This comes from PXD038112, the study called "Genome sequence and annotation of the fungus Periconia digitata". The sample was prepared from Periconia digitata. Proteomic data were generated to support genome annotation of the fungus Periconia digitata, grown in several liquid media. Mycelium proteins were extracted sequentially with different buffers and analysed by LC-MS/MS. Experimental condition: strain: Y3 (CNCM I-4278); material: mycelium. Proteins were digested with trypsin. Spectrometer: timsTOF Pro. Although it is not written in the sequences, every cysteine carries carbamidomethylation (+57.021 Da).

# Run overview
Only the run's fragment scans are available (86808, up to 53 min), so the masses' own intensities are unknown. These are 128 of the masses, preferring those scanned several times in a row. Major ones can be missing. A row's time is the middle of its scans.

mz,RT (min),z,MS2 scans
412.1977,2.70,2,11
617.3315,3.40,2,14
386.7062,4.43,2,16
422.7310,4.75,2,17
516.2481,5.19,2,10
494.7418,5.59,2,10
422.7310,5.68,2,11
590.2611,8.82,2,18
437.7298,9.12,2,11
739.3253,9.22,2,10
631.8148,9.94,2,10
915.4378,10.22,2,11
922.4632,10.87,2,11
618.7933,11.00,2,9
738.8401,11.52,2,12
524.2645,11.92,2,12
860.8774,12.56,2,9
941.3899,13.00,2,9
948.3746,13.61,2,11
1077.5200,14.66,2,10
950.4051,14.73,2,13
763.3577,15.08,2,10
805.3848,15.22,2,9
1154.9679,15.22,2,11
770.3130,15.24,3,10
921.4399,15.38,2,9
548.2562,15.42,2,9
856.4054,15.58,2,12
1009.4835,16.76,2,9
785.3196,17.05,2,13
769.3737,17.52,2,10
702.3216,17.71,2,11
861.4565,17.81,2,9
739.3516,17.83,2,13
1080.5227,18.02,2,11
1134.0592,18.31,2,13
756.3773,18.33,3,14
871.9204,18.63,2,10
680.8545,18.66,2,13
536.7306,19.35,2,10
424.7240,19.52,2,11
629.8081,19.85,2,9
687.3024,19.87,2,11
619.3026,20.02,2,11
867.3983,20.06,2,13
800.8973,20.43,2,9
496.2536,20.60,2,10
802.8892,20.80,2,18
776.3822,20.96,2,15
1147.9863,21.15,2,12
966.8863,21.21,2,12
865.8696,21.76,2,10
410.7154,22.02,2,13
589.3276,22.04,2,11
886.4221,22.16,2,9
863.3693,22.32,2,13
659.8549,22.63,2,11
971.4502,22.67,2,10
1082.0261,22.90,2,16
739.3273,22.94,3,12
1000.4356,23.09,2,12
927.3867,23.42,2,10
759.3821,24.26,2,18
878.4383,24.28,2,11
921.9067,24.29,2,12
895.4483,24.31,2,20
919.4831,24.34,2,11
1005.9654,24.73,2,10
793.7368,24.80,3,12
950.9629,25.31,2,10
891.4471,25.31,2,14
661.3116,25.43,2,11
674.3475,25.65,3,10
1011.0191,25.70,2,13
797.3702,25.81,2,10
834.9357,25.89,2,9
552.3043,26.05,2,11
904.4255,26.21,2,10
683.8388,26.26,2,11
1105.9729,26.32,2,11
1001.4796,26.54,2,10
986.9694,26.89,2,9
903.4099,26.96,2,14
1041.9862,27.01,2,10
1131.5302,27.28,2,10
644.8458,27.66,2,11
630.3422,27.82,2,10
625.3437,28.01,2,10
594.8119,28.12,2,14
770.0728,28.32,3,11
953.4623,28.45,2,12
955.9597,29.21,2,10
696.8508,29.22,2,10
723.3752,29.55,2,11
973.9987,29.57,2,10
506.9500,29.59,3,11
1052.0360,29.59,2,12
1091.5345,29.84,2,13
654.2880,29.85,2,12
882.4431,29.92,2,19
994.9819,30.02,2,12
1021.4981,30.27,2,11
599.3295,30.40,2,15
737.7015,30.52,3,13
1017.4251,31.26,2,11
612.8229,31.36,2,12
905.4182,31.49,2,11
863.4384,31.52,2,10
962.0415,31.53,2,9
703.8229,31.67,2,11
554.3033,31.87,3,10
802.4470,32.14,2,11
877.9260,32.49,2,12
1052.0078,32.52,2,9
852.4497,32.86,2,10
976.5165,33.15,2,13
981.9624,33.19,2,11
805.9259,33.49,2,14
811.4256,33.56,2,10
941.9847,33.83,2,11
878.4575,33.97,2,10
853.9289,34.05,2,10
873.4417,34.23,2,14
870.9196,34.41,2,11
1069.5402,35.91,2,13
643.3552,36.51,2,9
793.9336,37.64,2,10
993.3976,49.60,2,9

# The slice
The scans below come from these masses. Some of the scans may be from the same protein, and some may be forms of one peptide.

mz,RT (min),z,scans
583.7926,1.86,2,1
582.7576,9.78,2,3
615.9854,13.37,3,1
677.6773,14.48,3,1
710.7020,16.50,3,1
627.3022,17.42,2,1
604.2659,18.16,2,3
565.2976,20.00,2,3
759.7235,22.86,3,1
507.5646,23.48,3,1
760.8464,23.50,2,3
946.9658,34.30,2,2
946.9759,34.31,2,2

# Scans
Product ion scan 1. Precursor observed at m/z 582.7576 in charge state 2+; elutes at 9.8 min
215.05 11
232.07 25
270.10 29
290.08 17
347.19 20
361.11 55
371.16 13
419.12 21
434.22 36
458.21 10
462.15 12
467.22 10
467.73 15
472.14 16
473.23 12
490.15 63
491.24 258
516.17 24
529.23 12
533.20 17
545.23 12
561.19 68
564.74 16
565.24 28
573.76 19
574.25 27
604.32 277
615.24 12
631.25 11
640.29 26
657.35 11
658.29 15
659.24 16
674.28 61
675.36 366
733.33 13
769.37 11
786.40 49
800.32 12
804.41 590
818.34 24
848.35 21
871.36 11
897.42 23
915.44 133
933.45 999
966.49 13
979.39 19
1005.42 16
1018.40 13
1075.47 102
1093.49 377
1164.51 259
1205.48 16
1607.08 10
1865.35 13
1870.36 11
Call: ACEEALGSAEK
Match confidence: almost certain
Lower-ranked matches: none close
Labelled peaks:
  347.19 y_3
  434.22 y_4
  491.24 y_5
  604.32 y_6
  675.36 y_7
  804.41 y_8
  933.45 y_9
  467.22 y_9(2+)
  1093.49 y_10
  232.07 b_2
  361.11 b_3
  490.15 b_4
  561.19 b_5
  674.28 b_6
  818.34 b_8
  1018.40 b_10
  473.23 y_5-H2O
  657.35 y_7-H2O
  786.40 y_8-H2O
  915.44 y_9-H2O
  458.21 y_9-H2O(2+)
  1075.47 y_10-H2O
  472.14 b_4-H2O
  800.32 b_8-H2O
  871.36 b_9-H2O
  533.20 a_5
  573.76 parent-H2O(2+)
  574.25 parent-NH3(2+)
  1164.51 parent
  290.08 internal CE
  419.12 internal CEE

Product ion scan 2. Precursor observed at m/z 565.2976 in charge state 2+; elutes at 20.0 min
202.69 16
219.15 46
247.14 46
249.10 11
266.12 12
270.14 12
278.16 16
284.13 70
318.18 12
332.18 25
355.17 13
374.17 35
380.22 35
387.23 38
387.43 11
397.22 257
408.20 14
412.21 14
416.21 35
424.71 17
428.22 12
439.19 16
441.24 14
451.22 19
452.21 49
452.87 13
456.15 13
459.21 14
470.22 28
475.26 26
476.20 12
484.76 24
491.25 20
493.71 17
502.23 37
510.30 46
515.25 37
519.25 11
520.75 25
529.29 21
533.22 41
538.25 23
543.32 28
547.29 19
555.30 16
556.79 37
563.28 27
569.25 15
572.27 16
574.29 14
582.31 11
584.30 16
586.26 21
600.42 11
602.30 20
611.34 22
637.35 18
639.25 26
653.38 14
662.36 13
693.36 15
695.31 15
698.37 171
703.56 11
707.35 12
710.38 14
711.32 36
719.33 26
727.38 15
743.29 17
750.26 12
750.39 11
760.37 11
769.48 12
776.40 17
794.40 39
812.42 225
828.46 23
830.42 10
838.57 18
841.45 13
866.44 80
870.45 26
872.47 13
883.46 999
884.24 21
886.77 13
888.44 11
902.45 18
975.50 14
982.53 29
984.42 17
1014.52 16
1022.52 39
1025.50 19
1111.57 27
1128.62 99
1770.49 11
Call: FVANSTIIQH
Match confidence: almost certain
Lower-ranked matches: none close
Labelled peaks:
  284.13 y_2
  397.22 y_3
  510.30 y_4
  611.34 y_5
  698.37 y_6
  812.42 y_7
  883.46 y_8
  982.53 y_9
  247.14 b_2
  318.18 b_3
  519.25 b_5
  866.44 y_8-NH3
  502.23 b_5-NH3
  602.30 b_6-H2O
  828.46 b_8-H2O
  219.15 a_2
  556.79 parent-NH3(2+)
  374.17 internal ANST
  416.21 internal NSTI

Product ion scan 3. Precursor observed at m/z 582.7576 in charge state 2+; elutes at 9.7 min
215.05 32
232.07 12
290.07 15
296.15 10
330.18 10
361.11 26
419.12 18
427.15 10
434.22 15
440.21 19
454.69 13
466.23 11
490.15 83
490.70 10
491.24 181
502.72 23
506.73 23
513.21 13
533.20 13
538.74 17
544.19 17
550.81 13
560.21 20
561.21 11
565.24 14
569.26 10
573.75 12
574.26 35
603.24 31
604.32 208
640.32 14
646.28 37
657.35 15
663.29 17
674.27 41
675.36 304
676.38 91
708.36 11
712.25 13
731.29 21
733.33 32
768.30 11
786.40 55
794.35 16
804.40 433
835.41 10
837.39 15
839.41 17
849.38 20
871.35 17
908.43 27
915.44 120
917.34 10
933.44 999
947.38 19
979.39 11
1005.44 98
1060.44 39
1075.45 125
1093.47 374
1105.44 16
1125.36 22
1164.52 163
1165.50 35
Same precursor as scan 1 and at about the same time. The peaks in common include that scan's b_6, y_4, y_5, y_6, y_7, y_8, y_9 and y_10.
Call: ACEEALGSAEK
Match confidence: almost certain
Lower-ranked matches: none close
Labelled peaks:
  434.22 y_4
  491.24 y_5
  604.32 y_6
  675.36 y_7
  804.40 y_8
  933.44 y_9
  1093.47 y_10
  232.07 b_2
  361.11 b_3
  490.15 b_4
  674.27 b_6
  731.29 b_7
  657.35 y_7-H2O
  786.40 y_8-H2O
  915.44 y_9-H2O
  1075.45 y_10-H2O
  538.74 y_10-NH3(2+)
  871.35 b_9-H2O
  646.28 a_6
  573.75 parent-H2O(2+)
  574.26 parent-NH3(2+)

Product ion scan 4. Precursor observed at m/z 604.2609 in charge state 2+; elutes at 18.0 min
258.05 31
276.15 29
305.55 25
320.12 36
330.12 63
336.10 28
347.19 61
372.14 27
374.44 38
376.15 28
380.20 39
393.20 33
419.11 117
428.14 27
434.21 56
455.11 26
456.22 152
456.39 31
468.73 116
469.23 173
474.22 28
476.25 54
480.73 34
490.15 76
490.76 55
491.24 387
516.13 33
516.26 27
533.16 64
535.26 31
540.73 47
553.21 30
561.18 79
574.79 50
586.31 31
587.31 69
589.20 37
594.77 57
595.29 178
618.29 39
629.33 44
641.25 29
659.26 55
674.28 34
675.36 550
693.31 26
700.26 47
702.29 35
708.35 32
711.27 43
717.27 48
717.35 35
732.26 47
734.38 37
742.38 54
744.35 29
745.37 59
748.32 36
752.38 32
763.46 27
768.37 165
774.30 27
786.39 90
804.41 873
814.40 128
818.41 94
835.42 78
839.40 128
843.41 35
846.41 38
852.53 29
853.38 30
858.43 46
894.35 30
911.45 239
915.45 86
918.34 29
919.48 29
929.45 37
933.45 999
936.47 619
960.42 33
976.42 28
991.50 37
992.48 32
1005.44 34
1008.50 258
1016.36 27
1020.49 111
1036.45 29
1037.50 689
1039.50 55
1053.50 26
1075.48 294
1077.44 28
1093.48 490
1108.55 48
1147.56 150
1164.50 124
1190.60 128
Compared with scan 1, the neutral mass is about 43.01 Da heavier. Recurring here: that scan's y_3, y_5, y_7, y_8, y_9 and y_10. Shifted by that mass: that scan's b_4 to 533.16.
Call: (+43.01)-ACEEALGSAEK
Match confidence: more likely than not
Lower-ranked matches: none close
Labelled peaks:
  347.19 y_3
  491.24 y_5
  675.36 y_7
  804.41 y_8
  933.45 y_9
  1093.48 y_10
  533.16 b_4
  774.30 b_7
  474.22 y_5-NH3
  586.31 y_6-H2O
  587.31 y_6-NH3
  786.39 y_8-H2O
  1075.48 y_10-H2O
  330.12 internal EEA

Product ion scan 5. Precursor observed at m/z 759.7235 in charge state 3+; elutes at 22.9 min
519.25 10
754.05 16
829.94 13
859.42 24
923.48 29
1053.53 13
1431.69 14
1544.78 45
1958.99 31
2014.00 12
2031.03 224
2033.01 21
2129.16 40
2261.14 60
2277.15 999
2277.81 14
Against scan 2, this peptide measures about 1147.57 Da heavier. Recurring here: scan 2's b_5. Moved by the same mass: scan 2's y_2 to 1431.69 (y_14 here), y_3 to 1544.78 (y_15 here), y_8 to 2031.03 (y_20 here).
Call: FVANSTIIQHIGHPSEAATAGR
Match confidence: highly likely
Lower-ranked matches: none close
Labelled peaks:
  859.42 y_9
  1431.69 y_14
  1544.78 y_15
  923.48 y_18(2+)
  2031.03 y_20
  519.25 b_5
  2014.00 y_20-NH3
  754.05 parent-NH3(3+)
  2277.15 parent

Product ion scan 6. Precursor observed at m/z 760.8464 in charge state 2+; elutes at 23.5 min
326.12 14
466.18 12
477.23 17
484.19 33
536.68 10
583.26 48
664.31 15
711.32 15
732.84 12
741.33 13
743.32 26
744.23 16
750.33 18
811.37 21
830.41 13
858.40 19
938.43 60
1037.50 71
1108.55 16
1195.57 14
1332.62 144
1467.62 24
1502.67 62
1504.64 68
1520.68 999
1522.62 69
Call: GMHSAVGAFWNTDK
Match confidence: almost certain
Lower-ranked matches: none close
Labelled peaks:
  477.23 y_4
  938.43 y_8
  1037.50 y_9
  1108.55 y_10
  1195.57 y_11
  1332.62 y_12
  326.12 b_3
  484.19 b_5
  583.26 b_6
  711.32 b_8
  858.40 b_9
  466.18 b_5-H2O
  1520.68 parent

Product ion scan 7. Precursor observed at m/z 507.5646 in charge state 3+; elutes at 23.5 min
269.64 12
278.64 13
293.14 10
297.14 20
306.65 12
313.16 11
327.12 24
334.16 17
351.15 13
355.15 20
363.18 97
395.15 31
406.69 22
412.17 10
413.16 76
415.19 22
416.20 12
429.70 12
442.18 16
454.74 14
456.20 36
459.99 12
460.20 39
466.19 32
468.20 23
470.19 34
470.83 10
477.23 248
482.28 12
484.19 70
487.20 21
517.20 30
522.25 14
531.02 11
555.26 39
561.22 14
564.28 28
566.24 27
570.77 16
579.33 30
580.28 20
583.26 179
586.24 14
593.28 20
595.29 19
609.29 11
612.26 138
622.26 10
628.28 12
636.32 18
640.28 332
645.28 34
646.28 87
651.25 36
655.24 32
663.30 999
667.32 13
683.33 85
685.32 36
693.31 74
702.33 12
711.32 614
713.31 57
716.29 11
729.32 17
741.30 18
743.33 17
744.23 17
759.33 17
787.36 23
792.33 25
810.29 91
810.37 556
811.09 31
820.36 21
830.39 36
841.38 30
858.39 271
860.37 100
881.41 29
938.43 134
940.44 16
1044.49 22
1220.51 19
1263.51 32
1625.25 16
Same neutral mass as scan 6, in a different charge state and at about the same time. Shared peaks include that scan's b_5, b_6, b_8, b_9, y_4 and y_8.
Call: GMHSAVGAFWNTDK
Match confidence: almost certain
Lower-ranked matches: none close
Labelled peaks:
  363.18 y_3
  477.23 y_4
  663.30 y_5
  810.37 y_6
  881.41 y_7
  938.43 y_8
  413.16 b_4
  484.19 b_5
  583.26 b_6
  640.28 b_7
  711.32 b_8
  858.39 b_9
  429.70 b_9(2+)
  460.20 y_4-NH3
  646.28 y_5-NH3
  395.15 b_4-H2O
  693.31 b_8-H2O
  456.20 a_5
  555.26 a_6
  683.33 a_8
  830.39 a_9
  517.20 internal WNTD

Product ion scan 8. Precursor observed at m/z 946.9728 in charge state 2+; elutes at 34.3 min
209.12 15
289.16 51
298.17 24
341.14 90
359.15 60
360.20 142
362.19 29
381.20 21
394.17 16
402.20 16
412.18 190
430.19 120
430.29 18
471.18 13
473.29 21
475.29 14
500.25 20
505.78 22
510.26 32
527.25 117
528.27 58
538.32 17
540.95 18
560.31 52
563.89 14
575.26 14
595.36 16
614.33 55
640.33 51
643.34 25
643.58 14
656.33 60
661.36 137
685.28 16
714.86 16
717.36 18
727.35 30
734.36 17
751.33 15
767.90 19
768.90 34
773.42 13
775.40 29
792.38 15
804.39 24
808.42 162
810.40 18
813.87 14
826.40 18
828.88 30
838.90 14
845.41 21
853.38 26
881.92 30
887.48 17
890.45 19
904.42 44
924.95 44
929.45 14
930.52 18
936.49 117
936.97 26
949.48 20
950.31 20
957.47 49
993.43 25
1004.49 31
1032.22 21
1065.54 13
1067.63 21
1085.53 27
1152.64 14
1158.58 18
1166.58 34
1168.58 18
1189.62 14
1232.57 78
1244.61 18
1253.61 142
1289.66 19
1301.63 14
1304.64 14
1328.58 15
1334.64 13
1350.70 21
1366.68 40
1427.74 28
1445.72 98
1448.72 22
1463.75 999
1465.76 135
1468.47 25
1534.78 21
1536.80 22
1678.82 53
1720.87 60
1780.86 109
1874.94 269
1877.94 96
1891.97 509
Call: (+42.01)-ATGSAPLSTEQFTSIANR
Match confidence: almost certain
Lower-ranked matches: none close
Labelled peaks:
  289.16 y_2
  360.20 y_3
  473.29 y_4
  560.31 y_5
  661.36 y_6
  808.42 y_7
  936.49 y_8
  1065.54 y_9
  1166.58 y_10
  1253.61 y_11
  1366.68 y_12
  1463.75 y_13
  1534.78 y_14
  767.90 y_14(2+)
  1678.82 y_16
  890.45 y_17(2+)
  359.15 b_4
  430.19 b_5
  527.25 b_6
  640.33 b_7
  727.35 b_8
  957.47 b_10
  1085.53 b_11
  1232.57 b_12
  643.34 y_6-H2O
  1445.72 y_13-H2O
  881.92 y_17-NH3(2+)
  341.14 b_4-H2O
  412.18 b_5-H2O
  810.40 b_9-H2O
  402.20 a_5
  929.45 a_10
  298.17 internal PLS
  528.27 internal PLSTE

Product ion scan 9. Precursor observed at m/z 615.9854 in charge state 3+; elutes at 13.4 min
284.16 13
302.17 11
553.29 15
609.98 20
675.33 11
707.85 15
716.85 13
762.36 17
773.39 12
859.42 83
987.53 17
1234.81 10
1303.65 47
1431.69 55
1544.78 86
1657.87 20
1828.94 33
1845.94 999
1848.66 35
Relative to scan 5, this peptide measures about 431.21 Da lighter. Recurring here: scan 5's y_9, y_14 and y_15.
Call: STIIQHIGHPSEAATAGR
Match confidence: highly likely
Lower-ranked matches: none close
Labelled peaks:
  675.33 y_7
  762.36 y_8
  859.42 y_9
  1303.65 y_13
  1431.69 y_14
  1544.78 y_15
  1657.87 y_16
  553.29 y_16(3+)
  302.17 b_3
  987.53 b_9
  707.85 y_14-NH3(2+)
  284.16 b_3-H2O
  609.98 parent-H2O(3+)
  1845.94 parent

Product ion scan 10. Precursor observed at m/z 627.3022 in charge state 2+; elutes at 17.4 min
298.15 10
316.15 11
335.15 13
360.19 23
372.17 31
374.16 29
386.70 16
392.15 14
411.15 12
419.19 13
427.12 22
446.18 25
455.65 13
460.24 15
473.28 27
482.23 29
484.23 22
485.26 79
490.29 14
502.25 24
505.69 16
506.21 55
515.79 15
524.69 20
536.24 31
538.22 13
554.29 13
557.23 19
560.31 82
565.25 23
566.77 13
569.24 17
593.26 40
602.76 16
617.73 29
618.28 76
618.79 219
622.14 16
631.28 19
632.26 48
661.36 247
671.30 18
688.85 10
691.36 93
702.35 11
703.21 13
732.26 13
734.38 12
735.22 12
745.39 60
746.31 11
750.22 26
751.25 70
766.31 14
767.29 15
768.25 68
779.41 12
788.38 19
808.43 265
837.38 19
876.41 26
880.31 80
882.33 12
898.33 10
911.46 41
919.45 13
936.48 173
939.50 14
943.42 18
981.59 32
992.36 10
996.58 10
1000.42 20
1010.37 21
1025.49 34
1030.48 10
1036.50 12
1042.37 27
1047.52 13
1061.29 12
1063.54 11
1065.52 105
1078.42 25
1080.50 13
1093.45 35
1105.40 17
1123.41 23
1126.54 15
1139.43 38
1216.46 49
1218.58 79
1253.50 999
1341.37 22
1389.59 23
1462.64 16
Compared with scan 8, the neutral mass is about 639.34 Da lighter. Shared peaks include that scan's y_3, y_4, y_5, y_6, y_7, y_8 and y_9. Shifted by that mass: that scan's b_11 to 446.18 (b_4 here).
Call: STEQFTSIANR
Match confidence: almost certain
Lower-ranked matches: none close
Labelled peaks:
  360.19 y_3
  473.28 y_4
  560.31 y_5
  661.36 y_6
  808.43 y_7
  936.48 y_8
  1065.52 y_9
  446.18 b_4
  593.26 b_5
  919.45 y_8-NH3
  1047.52 y_9-H2O
  876.41 b_8-H2O
  565.25 a_5
  618.79 parent-NH3(2+)

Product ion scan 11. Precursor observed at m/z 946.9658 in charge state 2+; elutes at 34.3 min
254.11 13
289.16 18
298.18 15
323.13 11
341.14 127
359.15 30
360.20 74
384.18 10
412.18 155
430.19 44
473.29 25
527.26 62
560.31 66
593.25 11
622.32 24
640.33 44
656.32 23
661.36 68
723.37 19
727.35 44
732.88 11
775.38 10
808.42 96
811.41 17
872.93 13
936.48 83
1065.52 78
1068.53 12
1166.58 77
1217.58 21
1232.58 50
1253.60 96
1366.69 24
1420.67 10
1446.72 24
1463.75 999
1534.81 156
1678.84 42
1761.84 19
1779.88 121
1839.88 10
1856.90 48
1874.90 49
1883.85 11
The same precursor as scan 8 and at about the same time. Recurring here: scan 8's y_8, y_9, y_10, y_11, y_12, y_13, y_14 and y_16.
Call: (+42.01)-ATGSAPLSTEQFTSIANR
Match confidence: almost certain
Lower-ranked matches: none close
Labelled peaks:
  360.20 y_3
  473.29 y_4
  560.31 y_5
  661.36 y_6
  808.42 y_7
  936.48 y_8
  1065.52 y_9
  1166.58 y_10
  1253.60 y_11
  1366.69 y_12
  1463.75 y_13
  1534.81 y_14
  811.41 y_15(2+)
  1678.84 y_16
  1779.88 y_17
  359.15 b_4
  430.19 b_5
  640.33 b_7
  727.35 b_8
  1232.58 b_12
  1420.67 b_14
  1446.72 y_13-NH3
  723.37 y_13-H2O(2+)
  341.14 b_4-H2O
  412.18 b_5-H2O
  622.32 b_7-H2O
  298.18 internal PLS
  656.32 internal PLSTEQ

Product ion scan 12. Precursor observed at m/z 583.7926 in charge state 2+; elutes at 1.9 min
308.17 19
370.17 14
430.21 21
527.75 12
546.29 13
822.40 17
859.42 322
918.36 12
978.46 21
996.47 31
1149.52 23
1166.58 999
Call: IGHPSEAATAGR
Match confidence: more likely than not
Lower-ranked matches: none close
Labelled peaks:
  546.29 y_6
  859.42 y_9
  996.47 y_10
  308.17 b_3
  978.46 y_10-H2O

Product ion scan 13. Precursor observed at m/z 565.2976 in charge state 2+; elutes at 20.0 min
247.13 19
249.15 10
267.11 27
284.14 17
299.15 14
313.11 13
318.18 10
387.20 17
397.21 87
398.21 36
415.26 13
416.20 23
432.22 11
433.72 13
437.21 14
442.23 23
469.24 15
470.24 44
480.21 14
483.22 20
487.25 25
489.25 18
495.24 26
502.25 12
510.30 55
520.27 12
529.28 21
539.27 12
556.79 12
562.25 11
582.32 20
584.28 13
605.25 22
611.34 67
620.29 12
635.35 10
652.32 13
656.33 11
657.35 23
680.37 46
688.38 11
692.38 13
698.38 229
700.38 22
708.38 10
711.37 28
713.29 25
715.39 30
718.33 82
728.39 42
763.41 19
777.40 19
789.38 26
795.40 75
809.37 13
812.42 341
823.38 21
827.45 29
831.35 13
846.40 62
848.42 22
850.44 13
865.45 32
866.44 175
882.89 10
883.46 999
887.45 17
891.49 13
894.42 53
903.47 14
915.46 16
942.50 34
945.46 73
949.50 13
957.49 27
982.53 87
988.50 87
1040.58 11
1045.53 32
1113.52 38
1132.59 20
The same precursor as scan 2 and at about the same time. Shared peaks include that scan's y_2, y_3, y_4, y_5, y_6, y_7, y_8 and y_9.
Call: FVANSTIIQH
Match confidence: almost certain
Lower-ranked matches: none close
Labelled peaks:
  284.14 y_2
  397.21 y_3
  510.30 y_4
  611.34 y_5
  698.38 y_6
  812.42 y_7
  883.46 y_8
  442.23 y_8(2+)
  982.53 y_9
  318.18 b_3
  432.22 b_4
  620.29 b_6
  267.11 y_2-NH3
  680.37 y_6-H2O
  795.40 y_7-NH3
  865.45 y_8-H2O
  866.44 y_8-NH3
  433.72 y_8-NH3(2+)
  715.39 b_7-H2O
  957.49 b_9-NH3
  556.79 parent-NH3(2+)

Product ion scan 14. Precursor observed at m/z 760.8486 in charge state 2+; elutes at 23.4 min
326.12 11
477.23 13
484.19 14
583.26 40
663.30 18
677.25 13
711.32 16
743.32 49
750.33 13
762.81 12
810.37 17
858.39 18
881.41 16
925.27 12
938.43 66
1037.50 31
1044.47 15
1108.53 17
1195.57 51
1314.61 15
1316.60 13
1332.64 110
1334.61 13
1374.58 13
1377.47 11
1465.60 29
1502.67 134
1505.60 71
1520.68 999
The same precursor as scan 6 and at about the same time. The peaks in common include scan 6's b_8, b_9, y_4, y_8, y_9, y_10, y_11 and y_12.
Call: GMHSAVGAFWNTDK
Match confidence: almost certain
Lower-ranked matches: none close
Labelled peaks:
  477.23 y_4
  663.30 y_5
  810.37 y_6
  881.41 y_7
  938.43 y_8
  1037.50 y_9
  1108.53 y_10
  1195.57 y_11
  1332.64 y_12
  326.12 b_3
  484.19 b_5
  583.26 b_6
  711.32 b_8
  858.39 b_9
  1044.47 b_10
  1374.58 b_13
  1314.61 y_12-H2O
  1520.68 parent

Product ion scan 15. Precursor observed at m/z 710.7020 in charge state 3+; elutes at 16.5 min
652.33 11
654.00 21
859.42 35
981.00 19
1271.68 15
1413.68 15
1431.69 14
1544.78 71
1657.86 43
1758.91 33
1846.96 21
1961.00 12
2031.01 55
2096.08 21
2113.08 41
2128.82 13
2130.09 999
Relative to scan 5, the neutral mass is about 147.06 Da lighter. The peaks in common include that scan's y_9, y_14, y_15 and y_20.
Call: VANSTIIQHIGHPSEAATAGR
Match confidence: highly likely
Lower-ranked matches: none close
Labelled peaks:
  859.42 y_9
  652.33 y_13(2+)
  1431.69 y_14
  1544.78 y_15
  1657.86 y_16
  1758.91 y_17
  654.00 y_19(3+)
  2031.01 y_20
  1271.68 b_12
  1413.68 y_14-H2O
  2130.09 parent

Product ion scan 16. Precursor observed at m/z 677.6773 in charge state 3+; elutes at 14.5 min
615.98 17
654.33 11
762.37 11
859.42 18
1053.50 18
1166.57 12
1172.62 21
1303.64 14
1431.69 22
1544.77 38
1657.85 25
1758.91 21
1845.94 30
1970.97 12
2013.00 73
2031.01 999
Against scan 15, this peptide measures about 99.07 Da lighter. Recurring here: that scan's y_9, y_14, y_15, y_16 and y_17. Moved by the same mass: scan 15's b_12 to 1172.62 (b_11 here).
Call: ANSTIIQHIGHPSEAATAGR
Match confidence: almost certain
Lower-ranked matches: none close
Labelled peaks:
  762.37 y_8
  859.42 y_9
  1053.50 y_11
  1166.57 y_12
  1303.64 y_13
  1431.69 y_14
  1544.77 y_15
  1657.85 y_16
  1758.91 y_17
  1845.94 y_18
  615.98 y_18(3+)
  1172.62 b_11
  2031.01 parent

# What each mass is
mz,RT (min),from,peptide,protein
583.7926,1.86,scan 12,IGHPSEAATAGR (uncertain),"Dynein light chain (A0A9W4XNR5), if the peptide is right"
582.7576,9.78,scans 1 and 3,ACEEALGSAEK,Dynein light chain (A0A9W4XNR5)
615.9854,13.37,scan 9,STIIQHIGHPSEAATAGR,Dynein light chain (A0A9W4XNR5)
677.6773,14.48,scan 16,ANSTIIQHIGHPSEAATAGR,Dynein light chain (A0A9W4XNR5)
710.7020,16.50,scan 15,VANSTIIQHIGHPSEAATAGR,Dynein light chain (A0A9W4XNR5)
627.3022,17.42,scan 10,STEQFTSIANR,Dynein light chain (A0A9W4XNR5)
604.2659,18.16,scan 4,(+43.01)-ACEEALGSAEK (uncertain),"Dynein light chain (A0A9W4XNR5), if the peptide is right"
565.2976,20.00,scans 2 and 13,FVANSTIIQH,Dynein light chain (A0A9W4XNR5)
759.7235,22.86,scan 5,FVANSTIIQHIGHPSEAATAGR,Dynein light chain (A0A9W4XNR5)
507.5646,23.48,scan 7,GMHSAVGAFWNTDK,Dynein light chain (A0A9W4XNR5)
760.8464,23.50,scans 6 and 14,GMHSAVGAFWNTDK,Dynein light chain (A0A9W4XNR5)
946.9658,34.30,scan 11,(+42.01)-ATGSAPLSTEQFTSIANR,Dynein light chain (A0A9W4XNR5)
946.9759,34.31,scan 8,(+42.01)-ATGSAPLSTEQFTSIANR,Dynein light chain (A0A9W4XNR5)

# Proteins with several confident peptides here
- Scans 1, 2, 3, 5, 6, 7, 8, 9, 10, 11, 13, 14, 15 and 16: 9 peptides of Dynein light chain (PDIGIT_LOCUS11806, A0A9W4XNR5). These scans cover residues 2-30, 72-93 and 95-108 of its 135 residues. Scans 4 and 12 may belong here too.